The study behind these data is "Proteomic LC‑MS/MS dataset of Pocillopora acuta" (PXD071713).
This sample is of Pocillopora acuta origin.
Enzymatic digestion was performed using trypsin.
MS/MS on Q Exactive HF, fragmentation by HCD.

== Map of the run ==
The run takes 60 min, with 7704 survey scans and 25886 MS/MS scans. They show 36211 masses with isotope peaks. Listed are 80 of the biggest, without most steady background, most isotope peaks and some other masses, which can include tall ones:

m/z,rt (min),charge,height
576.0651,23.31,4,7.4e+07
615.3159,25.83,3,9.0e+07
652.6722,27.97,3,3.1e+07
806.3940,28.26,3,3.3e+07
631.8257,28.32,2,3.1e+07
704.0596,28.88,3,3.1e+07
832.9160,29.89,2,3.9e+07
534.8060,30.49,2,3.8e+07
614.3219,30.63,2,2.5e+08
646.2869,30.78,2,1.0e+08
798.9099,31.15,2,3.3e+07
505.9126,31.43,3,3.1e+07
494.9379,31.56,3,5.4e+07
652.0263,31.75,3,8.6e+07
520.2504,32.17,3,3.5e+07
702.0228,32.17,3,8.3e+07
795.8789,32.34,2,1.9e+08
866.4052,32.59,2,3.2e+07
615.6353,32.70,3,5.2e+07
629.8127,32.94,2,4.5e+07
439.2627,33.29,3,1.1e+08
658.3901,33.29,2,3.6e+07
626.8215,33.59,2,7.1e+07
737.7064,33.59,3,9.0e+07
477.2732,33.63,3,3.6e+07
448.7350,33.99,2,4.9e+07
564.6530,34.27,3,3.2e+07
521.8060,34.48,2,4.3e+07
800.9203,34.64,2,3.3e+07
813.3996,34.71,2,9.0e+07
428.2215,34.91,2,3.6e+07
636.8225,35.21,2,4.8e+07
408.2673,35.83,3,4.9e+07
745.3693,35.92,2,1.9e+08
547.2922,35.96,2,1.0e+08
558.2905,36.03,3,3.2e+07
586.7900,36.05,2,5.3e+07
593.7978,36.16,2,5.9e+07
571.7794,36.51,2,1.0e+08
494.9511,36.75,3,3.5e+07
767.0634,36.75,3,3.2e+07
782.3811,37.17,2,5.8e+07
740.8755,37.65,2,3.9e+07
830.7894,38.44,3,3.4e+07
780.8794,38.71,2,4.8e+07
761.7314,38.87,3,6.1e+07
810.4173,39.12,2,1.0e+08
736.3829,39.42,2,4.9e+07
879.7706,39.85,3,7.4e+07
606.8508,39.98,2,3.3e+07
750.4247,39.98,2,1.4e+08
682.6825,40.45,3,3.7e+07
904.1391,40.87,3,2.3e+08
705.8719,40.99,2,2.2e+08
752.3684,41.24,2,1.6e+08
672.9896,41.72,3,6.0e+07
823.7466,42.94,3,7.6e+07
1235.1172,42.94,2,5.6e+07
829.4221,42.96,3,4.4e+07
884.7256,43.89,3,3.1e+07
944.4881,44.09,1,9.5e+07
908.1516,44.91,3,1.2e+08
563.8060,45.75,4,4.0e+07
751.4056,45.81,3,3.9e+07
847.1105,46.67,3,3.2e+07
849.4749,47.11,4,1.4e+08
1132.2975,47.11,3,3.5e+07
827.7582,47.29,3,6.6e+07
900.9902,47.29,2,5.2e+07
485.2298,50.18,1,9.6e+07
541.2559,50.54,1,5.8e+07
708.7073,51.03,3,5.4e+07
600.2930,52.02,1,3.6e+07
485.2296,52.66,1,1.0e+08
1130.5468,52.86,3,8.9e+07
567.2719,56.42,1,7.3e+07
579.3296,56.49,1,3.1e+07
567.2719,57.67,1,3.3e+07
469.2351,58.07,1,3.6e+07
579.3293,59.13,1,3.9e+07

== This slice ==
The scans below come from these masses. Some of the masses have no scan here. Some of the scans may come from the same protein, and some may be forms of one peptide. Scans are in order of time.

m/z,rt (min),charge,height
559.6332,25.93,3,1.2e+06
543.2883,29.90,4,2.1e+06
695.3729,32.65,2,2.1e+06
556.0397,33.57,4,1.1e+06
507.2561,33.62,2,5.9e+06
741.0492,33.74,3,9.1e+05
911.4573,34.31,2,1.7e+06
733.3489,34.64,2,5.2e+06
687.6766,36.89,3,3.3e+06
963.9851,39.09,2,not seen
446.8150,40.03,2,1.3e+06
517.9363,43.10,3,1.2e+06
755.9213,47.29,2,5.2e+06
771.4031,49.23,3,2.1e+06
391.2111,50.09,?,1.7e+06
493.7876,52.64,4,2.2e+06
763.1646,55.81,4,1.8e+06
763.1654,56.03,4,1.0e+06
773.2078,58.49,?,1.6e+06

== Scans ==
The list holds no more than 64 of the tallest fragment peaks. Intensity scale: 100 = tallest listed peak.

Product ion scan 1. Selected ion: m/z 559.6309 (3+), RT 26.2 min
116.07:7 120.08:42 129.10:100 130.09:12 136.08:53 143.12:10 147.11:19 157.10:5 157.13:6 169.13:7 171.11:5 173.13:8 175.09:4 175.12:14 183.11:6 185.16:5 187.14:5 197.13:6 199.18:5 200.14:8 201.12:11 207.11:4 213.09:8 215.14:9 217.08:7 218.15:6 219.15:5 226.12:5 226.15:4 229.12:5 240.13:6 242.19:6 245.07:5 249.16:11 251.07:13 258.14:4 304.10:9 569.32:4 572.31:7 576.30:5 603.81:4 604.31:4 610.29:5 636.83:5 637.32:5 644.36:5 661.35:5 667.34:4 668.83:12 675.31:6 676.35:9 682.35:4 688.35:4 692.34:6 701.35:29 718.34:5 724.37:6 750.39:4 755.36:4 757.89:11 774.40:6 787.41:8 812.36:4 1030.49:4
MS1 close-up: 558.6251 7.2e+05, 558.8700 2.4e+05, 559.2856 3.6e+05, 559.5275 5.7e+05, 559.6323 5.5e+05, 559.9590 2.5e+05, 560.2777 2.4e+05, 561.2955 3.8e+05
Plausible peptides:
* KPSFLHTDFNKWR with an M+1 precursor	0.35
From: CS domain-containing protein (PMEA_00012885, A0AAU9WVX3, Pocillopora meandrina), if the peptide is right
Matched peaks: {"immonium F": 120.08, "y1+": 175.12, "y12++": 774.40, "b3++": 157.10, "y5+": 750.39, "y10++": 682.35, "b2+": 226.15}

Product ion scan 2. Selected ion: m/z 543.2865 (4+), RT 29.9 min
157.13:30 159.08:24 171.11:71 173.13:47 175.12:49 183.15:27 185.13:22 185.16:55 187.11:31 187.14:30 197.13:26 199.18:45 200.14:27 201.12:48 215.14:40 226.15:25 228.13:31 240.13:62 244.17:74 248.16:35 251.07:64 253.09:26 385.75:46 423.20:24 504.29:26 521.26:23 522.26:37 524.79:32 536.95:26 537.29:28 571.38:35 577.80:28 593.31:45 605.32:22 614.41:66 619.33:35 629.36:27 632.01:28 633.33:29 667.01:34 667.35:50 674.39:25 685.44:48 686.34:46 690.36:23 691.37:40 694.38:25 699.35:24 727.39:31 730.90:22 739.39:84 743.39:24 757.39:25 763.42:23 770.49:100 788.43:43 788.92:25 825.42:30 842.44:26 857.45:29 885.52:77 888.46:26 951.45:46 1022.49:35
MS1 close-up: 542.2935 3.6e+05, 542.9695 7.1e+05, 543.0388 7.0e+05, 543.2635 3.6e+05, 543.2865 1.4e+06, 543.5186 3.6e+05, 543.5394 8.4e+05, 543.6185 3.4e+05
Plausible peptides:
* VAGIDHVGLGSDYDGVTRLPK with an M+1 precursor	0.99
From: Dipeptidase (pdam_00016720, A0A3M6TMF1, Pocillopora damicornis)
Matched peaks: {"y7+": 770.49, "y14++": 739.39, "y8+": 885.52, "y2+": 244.17, "b2+": 171.11, "y19+++ 13C": 667.35, "y7++": 385.75, "b6+": 593.31, "y19+++": 667.01, "y9++": 524.79, "b3+": 228.13, "y16++": 857.45, "a3+": 200.14, "y2-H2O+": 226.15, "y15++": 788.92, "internal GIDH": 423.20}

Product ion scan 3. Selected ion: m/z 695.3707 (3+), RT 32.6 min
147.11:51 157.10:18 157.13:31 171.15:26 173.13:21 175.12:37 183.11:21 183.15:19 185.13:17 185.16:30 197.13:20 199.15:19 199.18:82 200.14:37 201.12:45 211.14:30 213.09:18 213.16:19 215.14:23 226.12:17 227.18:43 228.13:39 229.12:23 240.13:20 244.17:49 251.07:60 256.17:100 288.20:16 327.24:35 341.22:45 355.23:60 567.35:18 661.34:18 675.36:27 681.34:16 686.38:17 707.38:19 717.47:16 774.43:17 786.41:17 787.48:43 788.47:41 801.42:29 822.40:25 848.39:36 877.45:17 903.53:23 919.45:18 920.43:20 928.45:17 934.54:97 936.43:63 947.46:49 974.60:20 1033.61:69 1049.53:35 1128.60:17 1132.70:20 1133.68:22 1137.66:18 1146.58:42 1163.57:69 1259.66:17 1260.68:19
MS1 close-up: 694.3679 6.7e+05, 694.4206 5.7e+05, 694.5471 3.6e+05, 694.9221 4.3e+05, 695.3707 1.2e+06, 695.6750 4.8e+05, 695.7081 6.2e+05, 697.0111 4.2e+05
Plausible peptides:
* LADHQDPAVYASVILSEKK	0.80
From: Uncharacterized protein (pdam_00016344, A0A3M6TU27, Pocillopora damicornis), if the peptide is right
Matched peaks: {"y1+": 147.11, "b9+": 947.46, "b8+": 848.39, "a2+": 157.13, "b2+": 185.13}

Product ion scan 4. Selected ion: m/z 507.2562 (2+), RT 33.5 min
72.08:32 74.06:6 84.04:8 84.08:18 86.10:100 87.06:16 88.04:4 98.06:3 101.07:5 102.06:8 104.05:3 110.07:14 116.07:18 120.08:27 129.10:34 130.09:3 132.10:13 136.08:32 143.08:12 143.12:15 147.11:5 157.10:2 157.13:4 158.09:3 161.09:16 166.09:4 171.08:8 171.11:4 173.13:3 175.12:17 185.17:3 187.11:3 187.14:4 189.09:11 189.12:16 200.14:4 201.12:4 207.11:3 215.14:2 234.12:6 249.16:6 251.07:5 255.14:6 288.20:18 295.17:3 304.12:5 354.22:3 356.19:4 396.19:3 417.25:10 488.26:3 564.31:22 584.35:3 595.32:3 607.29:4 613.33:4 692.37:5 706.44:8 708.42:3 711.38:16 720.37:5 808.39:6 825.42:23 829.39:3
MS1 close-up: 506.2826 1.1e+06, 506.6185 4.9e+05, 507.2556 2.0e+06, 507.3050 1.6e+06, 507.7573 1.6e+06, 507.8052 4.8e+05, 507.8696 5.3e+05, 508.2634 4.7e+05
Plausible peptides:
* STNFFEIR	0.99
From: CTCK domain-containing protein (pdam_00025149, A0A3M6T8M8, Pocillopora damicornis)
Matched peaks: {"immonium L/I": 86.10, "immonium F": 120.08, "y6+": 825.42, "y4+": 564.31, "y2+": 288.20, "y1+": 175.12, "immonium N": 87.06, "a2+": 161.09, "y5+": 711.38, "b2+": 189.09, "y3+": 417.25, "b2-H2O+": 171.08, "immonium E": 102.06, "immonium E-H2O": 84.04, "y6-NH3+": 808.39, "immonium T": 74.06, "y5++": 356.19, "y1-NH3+": 158.09}

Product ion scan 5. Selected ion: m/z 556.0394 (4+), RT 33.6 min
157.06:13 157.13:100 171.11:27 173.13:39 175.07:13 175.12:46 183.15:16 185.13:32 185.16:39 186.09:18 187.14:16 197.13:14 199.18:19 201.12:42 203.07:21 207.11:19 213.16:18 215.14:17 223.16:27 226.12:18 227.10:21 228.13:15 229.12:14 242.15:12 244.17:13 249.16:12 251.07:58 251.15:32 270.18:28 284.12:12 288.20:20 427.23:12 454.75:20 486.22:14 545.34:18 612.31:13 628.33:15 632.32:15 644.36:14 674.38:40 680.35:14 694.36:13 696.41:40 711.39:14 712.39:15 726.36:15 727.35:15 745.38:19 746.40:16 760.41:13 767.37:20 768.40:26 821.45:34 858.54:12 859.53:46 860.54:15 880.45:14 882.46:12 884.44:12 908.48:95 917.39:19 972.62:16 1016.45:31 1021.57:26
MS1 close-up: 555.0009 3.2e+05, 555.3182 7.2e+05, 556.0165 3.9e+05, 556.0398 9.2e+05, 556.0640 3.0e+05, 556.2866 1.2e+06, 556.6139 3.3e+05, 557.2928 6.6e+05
Plausible peptides:
* AISDADLDKDGVISFEELKR	0.99
From: EF-hand domain-containing protein (pdam_00007803, A0A3M6V4K5, Pocillopora damicornis)
Matched peaks: {"a2+": 157.13, "y7+": 908.48, "y1+": 175.12, "y5+": 674.38, "y6+": 821.45, "b2+": 185.13, "internal GVI": 270.18, "y8+": 1021.57, "y13++": 768.40, "y7++": 454.75, "y4+": 545.34, "a3+": 244.17, "y15++": 882.46}

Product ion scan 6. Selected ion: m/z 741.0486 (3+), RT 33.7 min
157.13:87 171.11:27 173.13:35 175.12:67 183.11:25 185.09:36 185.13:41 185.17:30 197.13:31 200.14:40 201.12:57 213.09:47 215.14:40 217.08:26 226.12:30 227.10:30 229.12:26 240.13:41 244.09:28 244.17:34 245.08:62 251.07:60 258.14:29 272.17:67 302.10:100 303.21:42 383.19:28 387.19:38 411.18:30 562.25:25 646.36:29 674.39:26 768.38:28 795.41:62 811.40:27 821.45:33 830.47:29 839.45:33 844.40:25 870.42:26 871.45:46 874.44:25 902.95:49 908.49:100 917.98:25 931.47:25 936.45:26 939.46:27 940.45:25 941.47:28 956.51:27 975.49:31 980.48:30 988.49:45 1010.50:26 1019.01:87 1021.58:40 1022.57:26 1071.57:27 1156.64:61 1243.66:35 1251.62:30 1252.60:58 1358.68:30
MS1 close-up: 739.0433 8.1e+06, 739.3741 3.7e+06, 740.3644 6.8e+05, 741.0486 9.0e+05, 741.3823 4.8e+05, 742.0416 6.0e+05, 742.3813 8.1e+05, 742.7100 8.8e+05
Same neutral mass as scan 5, at another charge and at about the same time. Shared peaks include that scan's b2+, y1+, y5+, y6+, y7+ and y8+.
Plausible peptides:
* AISDADLDKDGVISFEELKR	0.90
From: EF-hand domain-containing protein (pdam_00007803, A0A3M6V4K5, Pocillopora damicornis)
Matched peaks: {"internal DAD": 302.10, "y7+": 908.49, "y18++": 1019.01, "a2+": 157.13, "y1+": 175.12, "y2+": 303.21, "b2+": 185.13, "y8+": 1021.58, "y3-NH3++": 200.14, "b4+": 387.19, "a3+": 244.17, "y6+": 821.45, "y17++": 975.49, "y5+": 674.39, "y18-NH3++": 1010.50, "y16++": 917.98}

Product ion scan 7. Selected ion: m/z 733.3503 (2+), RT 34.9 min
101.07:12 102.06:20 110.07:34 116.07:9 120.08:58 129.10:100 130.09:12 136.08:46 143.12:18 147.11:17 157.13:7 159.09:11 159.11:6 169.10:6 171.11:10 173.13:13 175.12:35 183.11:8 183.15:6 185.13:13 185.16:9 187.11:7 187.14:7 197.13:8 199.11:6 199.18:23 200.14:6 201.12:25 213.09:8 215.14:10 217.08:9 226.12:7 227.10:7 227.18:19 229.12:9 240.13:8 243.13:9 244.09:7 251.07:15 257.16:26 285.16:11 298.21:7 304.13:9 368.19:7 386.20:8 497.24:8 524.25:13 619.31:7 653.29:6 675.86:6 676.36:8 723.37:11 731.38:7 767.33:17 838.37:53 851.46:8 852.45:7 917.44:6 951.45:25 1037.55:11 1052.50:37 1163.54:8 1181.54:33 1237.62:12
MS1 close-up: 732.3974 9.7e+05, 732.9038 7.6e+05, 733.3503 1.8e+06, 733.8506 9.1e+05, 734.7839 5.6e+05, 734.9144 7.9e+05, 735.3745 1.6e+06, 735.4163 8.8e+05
Plausible peptides:
* GGGIETIANEFSDR	0.99
From: Uncharacterized protein (pdam_00016344, A0A3M6TU27, Pocillopora damicornis)
Matched peaks: {"immonium F": 120.08, "y7+": 838.37, "y9+": 1052.50, "y1+": 175.12, "y10+": 1181.54, "a4+": 257.16, "y8+": 951.45, "immonium E": 102.06, "y6+": 767.33, "y4+": 524.25, "b4+": 285.16, "y10-H2O+": 1163.54, "b6-H2O+": 497.24, "y5+": 653.29}

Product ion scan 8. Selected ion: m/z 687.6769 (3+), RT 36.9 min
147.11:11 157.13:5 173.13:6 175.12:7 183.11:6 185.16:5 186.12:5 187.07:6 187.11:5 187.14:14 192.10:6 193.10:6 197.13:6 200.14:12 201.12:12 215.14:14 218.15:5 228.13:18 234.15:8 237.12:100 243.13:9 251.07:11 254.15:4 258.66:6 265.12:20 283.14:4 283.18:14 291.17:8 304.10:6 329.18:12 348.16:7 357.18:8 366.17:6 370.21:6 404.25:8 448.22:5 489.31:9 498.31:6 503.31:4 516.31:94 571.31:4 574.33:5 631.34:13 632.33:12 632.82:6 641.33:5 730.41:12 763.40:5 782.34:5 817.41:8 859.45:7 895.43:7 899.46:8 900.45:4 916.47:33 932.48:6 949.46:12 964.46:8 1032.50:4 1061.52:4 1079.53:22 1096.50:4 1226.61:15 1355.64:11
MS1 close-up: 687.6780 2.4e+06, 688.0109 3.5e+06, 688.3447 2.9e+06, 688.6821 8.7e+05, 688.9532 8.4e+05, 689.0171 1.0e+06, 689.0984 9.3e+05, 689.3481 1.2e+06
Plausible peptides:
* TYTLNLEFYGEVDPGKSK	0.99
From: CS domain-containing protein (PMEA_00012885, A0AAU9WVX3, Pocillopora meandrina)
Matched peaks: {"a2+": 237.12, "y5+": 516.31, "y9+": 916.47, "y10+": 1079.53, "b2+": 265.12, "internal LN": 228.13, "y11+": 1226.61, "internal TL": 215.14, "internal PGK": 283.18, "internal TL-CO": 187.14, "y6+": 631.34, "internal LN-CO": 200.14, "internal TLN": 329.18, "y7+": 730.41, "y12+": 1355.64, "y1+": 147.11, "internal LE": 243.13, "internal NLE": 357.18, "y2+": 234.15, "b7-H2O+": 817.41, "b3-H2O+": 348.16, "y8+": 859.45, "y5++": 258.66, "b3+": 366.17, "internal PGKS": 370.21, "internal TL-H2O": 197.13, "internal GE": 187.07, "internal GK": 186.12, "y10-H2O+": 1061.52}

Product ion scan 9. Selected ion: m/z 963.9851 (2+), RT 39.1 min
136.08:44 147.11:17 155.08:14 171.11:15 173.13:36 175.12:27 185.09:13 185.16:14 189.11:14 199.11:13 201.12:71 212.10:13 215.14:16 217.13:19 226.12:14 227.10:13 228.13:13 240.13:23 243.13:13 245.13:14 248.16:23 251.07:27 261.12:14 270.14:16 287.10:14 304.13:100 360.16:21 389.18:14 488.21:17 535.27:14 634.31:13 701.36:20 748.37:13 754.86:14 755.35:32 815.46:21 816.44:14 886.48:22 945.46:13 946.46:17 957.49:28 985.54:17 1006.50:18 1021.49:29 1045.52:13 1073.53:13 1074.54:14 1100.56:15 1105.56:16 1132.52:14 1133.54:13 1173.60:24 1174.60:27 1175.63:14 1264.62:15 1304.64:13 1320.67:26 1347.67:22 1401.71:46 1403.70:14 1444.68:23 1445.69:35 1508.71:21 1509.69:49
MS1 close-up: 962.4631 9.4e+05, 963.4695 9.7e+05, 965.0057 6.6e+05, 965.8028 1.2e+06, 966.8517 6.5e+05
Plausible peptides:
* GLSSM(ox)IFGAETPEVLETK with an M+2 precursor	0.70
From: PX domain-containing protein (pdam_00004897, A0A3M6TLX5, Pocillopora damicornis), if the peptide is right
Matched peaks: {"y11+ 13C": 1174.60, "y12+": 1320.67, "y11+": 1173.60, "b3-H2O+": 240.13, "y2+": 248.16, "y1+": 147.11, "b2+": 171.11}

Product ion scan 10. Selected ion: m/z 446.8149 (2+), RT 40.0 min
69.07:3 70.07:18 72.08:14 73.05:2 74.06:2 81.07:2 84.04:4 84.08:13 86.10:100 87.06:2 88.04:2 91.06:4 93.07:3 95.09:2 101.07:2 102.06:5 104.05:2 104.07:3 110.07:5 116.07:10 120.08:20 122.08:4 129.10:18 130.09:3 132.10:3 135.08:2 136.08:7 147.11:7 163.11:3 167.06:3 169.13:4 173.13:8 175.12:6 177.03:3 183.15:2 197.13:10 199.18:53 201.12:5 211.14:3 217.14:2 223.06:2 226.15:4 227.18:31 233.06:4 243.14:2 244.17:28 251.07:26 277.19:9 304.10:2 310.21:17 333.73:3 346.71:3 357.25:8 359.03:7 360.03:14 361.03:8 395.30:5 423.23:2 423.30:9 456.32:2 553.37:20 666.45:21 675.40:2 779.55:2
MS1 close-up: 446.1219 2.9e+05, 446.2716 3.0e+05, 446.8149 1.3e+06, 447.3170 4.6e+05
Plausible peptides:
* LILPVLPK	0.99
From: Phorbol-ester/DAG-type domain-containing protein (pdam_00020169, A0A3M6TPJ1, Pocillopora damicornis)
Matched peaks: {"immonium L/I": 86.10, "a2+": 199.18, "b2+": 227.18, "y2+": 244.17, "y6+": 666.45, "y5+": 553.37, "y1-H2O+": 129.10, "immonium P": 70.07, "internal LPV": 310.21, "immonium V": 72.08, "immonium K-NH3": 84.08, "internal PV": 197.13, "internal ILPV": 423.30, "y5++": 277.19, "y3+": 357.25, "y1+": 147.11, "internal PV-CO": 169.13, "y2-H2O+": 226.15, "internal LP": 211.14, "y1-NH3+": 130.09, "y6++": 333.73, "y4+": 456.32, "internal LP-CO": 183.15}

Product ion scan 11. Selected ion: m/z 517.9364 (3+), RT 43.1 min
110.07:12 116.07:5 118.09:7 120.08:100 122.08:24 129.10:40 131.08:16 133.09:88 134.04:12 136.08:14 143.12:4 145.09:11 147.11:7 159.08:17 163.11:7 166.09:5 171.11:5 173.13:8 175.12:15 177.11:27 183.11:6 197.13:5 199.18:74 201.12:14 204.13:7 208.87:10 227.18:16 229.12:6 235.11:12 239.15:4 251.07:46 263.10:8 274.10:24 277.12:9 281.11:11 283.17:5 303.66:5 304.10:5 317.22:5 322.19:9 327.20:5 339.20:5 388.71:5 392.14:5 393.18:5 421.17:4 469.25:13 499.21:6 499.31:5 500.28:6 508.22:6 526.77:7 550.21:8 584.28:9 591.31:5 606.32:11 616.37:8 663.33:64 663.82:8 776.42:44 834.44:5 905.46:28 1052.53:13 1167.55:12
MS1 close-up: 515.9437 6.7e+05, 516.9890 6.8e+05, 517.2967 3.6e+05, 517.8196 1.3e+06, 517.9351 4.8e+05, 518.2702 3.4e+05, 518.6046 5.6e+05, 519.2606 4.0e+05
Plausible peptides:
* LLSADFEIGHFFR	0.99
From: Nucleosome assembly protein 1-like 1 (pdam_00012078, A0A3M6V1A6, Pocillopora damicornis)
Matched peaks: {"immonium F": 120.08, "a2+": 199.18, "y5+": 663.33, "y6+": 776.42, "y7+": 905.46, "internal SAD": 274.10, "internal SA": 159.08, "internal SA-CO": 131.08, "b2+": 227.18, "y1+": 175.12, "internal LS": 201.12, "y8+": 1052.53, "y3+": 469.25, "immonium H": 110.07, "internal DF-CO": 235.11, "y9+": 1167.55, "y4+": 606.32, "internal FE": 277.12, "y9++": 584.28, "y2+": 322.19, "internal LS-CO": 173.13, "internal DF": 263.10, "y8++": 526.77, "internal LS-H2O": 183.11, "internal DFE": 392.14, "y6++": 388.71, "y4++": 303.66, "internal IG": 171.11, "internal SADF": 421.17, "internal IG-CO": 143.12}

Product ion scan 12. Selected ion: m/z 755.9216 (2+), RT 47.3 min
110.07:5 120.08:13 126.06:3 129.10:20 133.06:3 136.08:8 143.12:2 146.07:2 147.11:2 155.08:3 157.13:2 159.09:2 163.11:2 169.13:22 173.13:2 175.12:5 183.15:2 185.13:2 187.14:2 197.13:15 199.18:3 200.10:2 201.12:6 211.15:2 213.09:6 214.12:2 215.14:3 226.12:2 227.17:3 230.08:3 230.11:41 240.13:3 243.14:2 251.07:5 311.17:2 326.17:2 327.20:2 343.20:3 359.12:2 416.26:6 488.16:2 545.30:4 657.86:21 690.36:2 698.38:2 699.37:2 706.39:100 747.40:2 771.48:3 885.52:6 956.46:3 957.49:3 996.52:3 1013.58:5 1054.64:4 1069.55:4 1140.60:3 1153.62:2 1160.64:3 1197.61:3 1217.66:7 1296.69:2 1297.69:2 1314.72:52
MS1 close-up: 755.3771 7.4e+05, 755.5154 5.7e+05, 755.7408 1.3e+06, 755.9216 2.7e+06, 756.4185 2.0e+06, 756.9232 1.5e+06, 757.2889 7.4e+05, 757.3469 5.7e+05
Plausible peptides:
* VPPGFQNLLEGLAR	0.99
From: RIIa domain-containing protein (PMEA_00022938, A0AAU9XHV9, Pocillopora meandrina)
Matched peaks: {"y13++": 706.39, "y12+": 1314.72, "a2+": 169.13, "y12++": 657.86, "b2+": 197.13, "immonium F": 120.08, "y11+": 1217.66, "y8+": 885.52, "y4+": 416.26, "y9+": 1013.58, "y1+": 175.12, "y5+": 545.30, "internal LE-CO": 215.14, "internal LL-CO": 199.18, "y10+": 1160.64, "internal PG": 155.08, "internal LL": 227.17, "y12-NH3+": 1297.69, "internal LE": 243.14, "internal LA": 185.13, "internal LA-CO": 157.13, "prec-NH3++": 747.40}

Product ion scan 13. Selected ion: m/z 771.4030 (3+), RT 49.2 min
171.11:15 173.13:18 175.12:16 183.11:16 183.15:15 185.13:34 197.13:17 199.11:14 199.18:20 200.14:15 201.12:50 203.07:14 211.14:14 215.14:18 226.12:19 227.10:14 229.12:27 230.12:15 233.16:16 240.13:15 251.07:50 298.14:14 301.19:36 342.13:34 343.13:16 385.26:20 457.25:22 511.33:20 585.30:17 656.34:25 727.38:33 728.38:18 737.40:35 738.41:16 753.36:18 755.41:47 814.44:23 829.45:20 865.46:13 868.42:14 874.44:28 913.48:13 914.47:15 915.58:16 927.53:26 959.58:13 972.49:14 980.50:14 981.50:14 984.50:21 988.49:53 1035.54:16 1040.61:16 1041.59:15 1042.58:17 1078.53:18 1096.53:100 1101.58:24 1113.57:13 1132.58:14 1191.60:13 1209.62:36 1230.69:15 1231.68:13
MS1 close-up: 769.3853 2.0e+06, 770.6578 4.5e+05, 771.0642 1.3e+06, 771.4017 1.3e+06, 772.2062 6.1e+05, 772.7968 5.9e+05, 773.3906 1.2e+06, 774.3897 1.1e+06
Plausible peptides:
* EVLREQPEDIINFAAQYFK with an M+2 precursor	0.99
From: RIIa domain-containing protein (PMEA_00022938, A0AAU9XHV9, Pocillopora meandrina)
Matched peaks: {"b9+": 1096.53, "y8+": 988.49, "a2+": 201.12, "b6+": 755.41, "b10+": 1209.62, "b6-H2O+": 737.40, "internal PED": 342.13, "y6+": 727.38, "y7+": 874.44, "b2+": 229.12, "y5+": 656.34, "y9+": 1101.58, "y3+": 457.25, "b9-H2O+": 1078.53, "y4+": 585.30, "b8+": 981.50, "b10-H2O+": 1191.60}

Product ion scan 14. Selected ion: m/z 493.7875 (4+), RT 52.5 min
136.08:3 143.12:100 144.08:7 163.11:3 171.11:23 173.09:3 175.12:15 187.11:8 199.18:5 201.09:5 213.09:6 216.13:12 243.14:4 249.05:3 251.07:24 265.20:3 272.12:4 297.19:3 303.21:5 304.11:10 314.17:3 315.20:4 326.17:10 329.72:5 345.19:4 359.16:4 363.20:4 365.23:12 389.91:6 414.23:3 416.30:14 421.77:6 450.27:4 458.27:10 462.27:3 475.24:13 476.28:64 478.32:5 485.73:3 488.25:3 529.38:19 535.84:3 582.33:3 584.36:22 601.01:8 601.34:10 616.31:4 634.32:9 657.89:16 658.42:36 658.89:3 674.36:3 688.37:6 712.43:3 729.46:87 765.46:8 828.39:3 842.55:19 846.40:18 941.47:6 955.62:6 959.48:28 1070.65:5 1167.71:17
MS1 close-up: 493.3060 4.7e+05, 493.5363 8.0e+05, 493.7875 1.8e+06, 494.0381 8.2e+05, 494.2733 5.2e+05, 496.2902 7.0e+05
Plausible peptides:
* GLGDVSKFPDLIAELLKR with an M+1 precursor	0.99
From: Dipeptidase (pdam_00016720, A0A3M6TMF1, Pocillopora damicornis)
Matched peaks: {"a2+": 143.12, "y6+": 729.46, "y5+": 658.42, "b2+": 171.11, "y10++": 584.36, "y4+": 529.38, "y7+": 842.55, "y10+": 1167.71, "y11++": 657.89, "y1+": 175.12, "y3+": 416.30, "y6++": 365.23, "internal SK": 216.13, "internal PDL": 326.17, "y16+++": 601.01, "internal VS": 187.11, "y13++": 765.46, "internal PD": 213.09, "y8+": 955.62, "y7++": 421.77, "y10+++": 389.91, "y9+": 1070.65, "y8++": 478.32, "y5++": 329.72, "y2+": 303.21, "internal AE": 201.09, "internal GDVS": 359.16, "internal GDV": 272.12, "internal SKF-H2O": 345.19, "internal SKF": 363.20, "y9++": 535.84, "internal AE-CO": 173.09, "y4++": 265.20, "internal IAE": 314.17, "internal VSKF": 462.27, "internal KFPD": 488.25, "y6-NH3+": 712.43}

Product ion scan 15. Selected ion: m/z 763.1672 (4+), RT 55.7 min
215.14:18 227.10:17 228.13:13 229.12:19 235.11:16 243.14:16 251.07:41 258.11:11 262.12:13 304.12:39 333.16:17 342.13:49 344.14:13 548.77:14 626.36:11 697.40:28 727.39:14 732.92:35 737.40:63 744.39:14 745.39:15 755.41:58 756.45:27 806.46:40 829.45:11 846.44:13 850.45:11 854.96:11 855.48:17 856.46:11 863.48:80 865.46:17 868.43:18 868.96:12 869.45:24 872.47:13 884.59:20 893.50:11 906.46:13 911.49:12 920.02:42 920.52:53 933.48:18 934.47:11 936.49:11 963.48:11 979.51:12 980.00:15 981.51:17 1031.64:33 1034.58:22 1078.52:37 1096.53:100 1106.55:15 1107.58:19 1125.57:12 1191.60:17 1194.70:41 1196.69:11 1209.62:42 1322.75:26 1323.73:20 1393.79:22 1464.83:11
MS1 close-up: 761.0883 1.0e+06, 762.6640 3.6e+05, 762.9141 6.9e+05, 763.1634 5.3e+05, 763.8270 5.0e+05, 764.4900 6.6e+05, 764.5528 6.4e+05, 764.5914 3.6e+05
Plausible peptides:
* EVLREQPEDIINFAAQYFKNQLLIR with an M+2 precursor	0.99
From: RIIa domain-containing protein (PMEA_00022938, A0AAU9XHV9, Pocillopora meandrina)
Matched peaks: {"b9+": 1096.53, "y14++": 863.48, "b6-H2O+": 737.40, "b6+": 755.41, "y15++ 13C": 920.52, "internal PED": 342.13, "b10+": 1209.62, "y15++": 920.02, "y9+": 1194.70, "y13++": 806.46, "b9-H2O+": 1078.52, "y12++": 732.92, "y8+": 1031.64, "y11++": 697.40, "y10+": 1322.75, "y11+": 1393.79, "b2+": 229.12, "b8+": 981.51, "internal PE": 227.10, "b10-H2O+": 1191.60, "internal NFA": 333.16, "b9++": 548.77, "internal IN": 228.13, "internal NF": 262.12, "y15-NH3++": 911.49, "internal EQ": 258.11, "y14-NH3++": 854.96, "y12+": 1464.83, "b8-H2O+": 963.48}

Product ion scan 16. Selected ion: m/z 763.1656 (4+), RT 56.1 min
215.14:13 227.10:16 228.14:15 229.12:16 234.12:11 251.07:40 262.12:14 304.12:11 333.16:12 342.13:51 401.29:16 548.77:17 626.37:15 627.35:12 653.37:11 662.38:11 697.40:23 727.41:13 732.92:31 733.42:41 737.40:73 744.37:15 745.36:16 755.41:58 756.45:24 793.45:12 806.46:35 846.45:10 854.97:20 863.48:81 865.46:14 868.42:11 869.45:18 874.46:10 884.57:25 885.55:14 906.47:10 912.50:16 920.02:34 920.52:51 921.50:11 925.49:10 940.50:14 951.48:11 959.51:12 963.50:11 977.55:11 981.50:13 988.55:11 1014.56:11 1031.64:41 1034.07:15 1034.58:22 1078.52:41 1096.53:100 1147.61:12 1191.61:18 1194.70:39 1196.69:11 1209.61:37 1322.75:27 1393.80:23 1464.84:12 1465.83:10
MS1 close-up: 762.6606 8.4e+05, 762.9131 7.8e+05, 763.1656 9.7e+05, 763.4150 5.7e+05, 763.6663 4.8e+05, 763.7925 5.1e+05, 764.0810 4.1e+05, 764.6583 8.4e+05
Plausible peptides:
* EVLREQPEDIINFAAQYFKNQLLIR with an M+2 precursor	0.99
From: RIIa domain-containing protein (PMEA_00022938, A0AAU9XHV9, Pocillopora meandrina)
Matched peaks: {"b9+": 1096.53, "y14++": 863.48, "b6-H2O+": 737.40, "b6+": 755.41, "internal PED": 342.13, "y15++ 13C": 920.52, "y8+": 1031.64, "y12++ 13C": 733.42, "b9-H2O+": 1078.52, "y9+": 1194.70, "b10+": 1209.61, "y13++": 806.46, "y15++": 920.02, "y12++": 732.92, "y10+": 1322.75, "y7+": 884.57, "y11++": 697.40, "y11+": 1393.80, "y14-NH3++": 854.97, "b10-H2O+": 1191.61, "b9++": 548.77, "internal PE": 227.10, "b2+": 229.12, "y3+": 401.29, "y17++": 1034.07, "internal IN": 228.14, "internal NF": 262.12, "y23+++": 940.50, "a6+": 727.41, "b8+": 981.50, "b5+": 627.35, "internal NFA": 333.16, "y12+": 1464.84, "internal NF-CO": 234.12, "y10-NH3++": 653.37, "b8-H2O+": 963.50}

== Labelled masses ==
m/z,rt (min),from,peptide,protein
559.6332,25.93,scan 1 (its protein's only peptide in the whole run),KPSFLHTDFNKWR with an M+1 precursor (only a guess),"CS domain-containing protein (A0AAU9WVX3), if the peptide is right (rests on one peptide)"
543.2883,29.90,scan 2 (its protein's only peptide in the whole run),VAGIDHVGLGSDYDGVTRLPK with an M+1 precursor,Dipeptidase (A0A3M6TMF1) (rests on one peptide)
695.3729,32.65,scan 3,LADHQDPAVYASVILSEKK (uncertain),"Uncharacterized protein (A0A3M6TU27), if the peptide is right"
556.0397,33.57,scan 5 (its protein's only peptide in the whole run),AISDADLDKDGVISFEELKR,EF-hand domain-containing protein (A0A3M6V4K5) (rests on one peptide)
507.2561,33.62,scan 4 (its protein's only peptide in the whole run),STNFFEIR,CTCK domain-containing protein (A0A3M6T8M8) (rests on one peptide)
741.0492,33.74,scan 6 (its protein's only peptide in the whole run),AISDADLDKDGVISFEELKR,EF-hand domain-containing protein (A0A3M6V4K5) (rests on one peptide)
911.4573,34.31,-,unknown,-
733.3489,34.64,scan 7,GGGIETIANEFSDR,Uncharacterized protein (A0A3M6TU27)
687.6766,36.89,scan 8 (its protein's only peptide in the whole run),TYTLNLEFYGEVDPGKSK,CS domain-containing protein (A0AAU9WVX3) (rests on one peptide)
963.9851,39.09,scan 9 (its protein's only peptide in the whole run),GLSSM(ox)IFGAETPEVLETK with an M+2 precursor (uncertain),"PX domain-containing protein (A0A3M6TLX5), if the peptide is right (rests on one peptide)"
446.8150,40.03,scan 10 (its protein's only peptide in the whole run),LILPVLPK,Phorbol-ester/DAG-type domain-containing protein (A0A3M6TPJ1) (rests on one peptide)
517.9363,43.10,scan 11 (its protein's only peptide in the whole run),LLSADFEIGHFFR,Nucleosome assembly protein 1-like 1 (A0A3M6V1A6) (rests on one peptide)
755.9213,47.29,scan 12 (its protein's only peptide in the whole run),VPPGFQNLLEGLAR,RIIa domain-containing protein (A0AAU9XHV9) (rests on one peptide)
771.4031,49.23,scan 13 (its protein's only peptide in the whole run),EVLREQPEDIINFAAQYFK with an M+2 precursor,RIIa domain-containing protein (A0AAU9XHV9) (rests on one peptide)
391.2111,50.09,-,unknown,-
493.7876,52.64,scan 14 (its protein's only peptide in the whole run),GLGDVSKFPDLIAELLKR with an M+1 precursor,Dipeptidase (A0A3M6TMF1) (rests on one peptide)
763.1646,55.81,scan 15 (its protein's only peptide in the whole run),EVLREQPEDIINFAAQYFKNQLLIR with an M+2 precursor,RIIa domain-containing protein (A0AAU9XHV9) (rests on one peptide)
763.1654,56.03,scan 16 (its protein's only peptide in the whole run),EVLREQPEDIINFAAQYFKNQLLIR with an M+2 precursor,RIIa domain-containing protein (A0AAU9XHV9) (rests on one peptide)
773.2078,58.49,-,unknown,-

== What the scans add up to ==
- Scans 2 and 14: 2 peptides of Dipeptidase (pdam_00016720, A0A3M6TMF1, Pocillopora damicornis). These scans cover residues 322-360 of its 433 residues.
- Scans 12, 13, 15 and 16: 3 peptides of RIIa domain-containing protein (PMEA_00022938, A0AAU9XHV9, Pocillopora meandrina). These scans cover residues 12-50 of its 405 residues.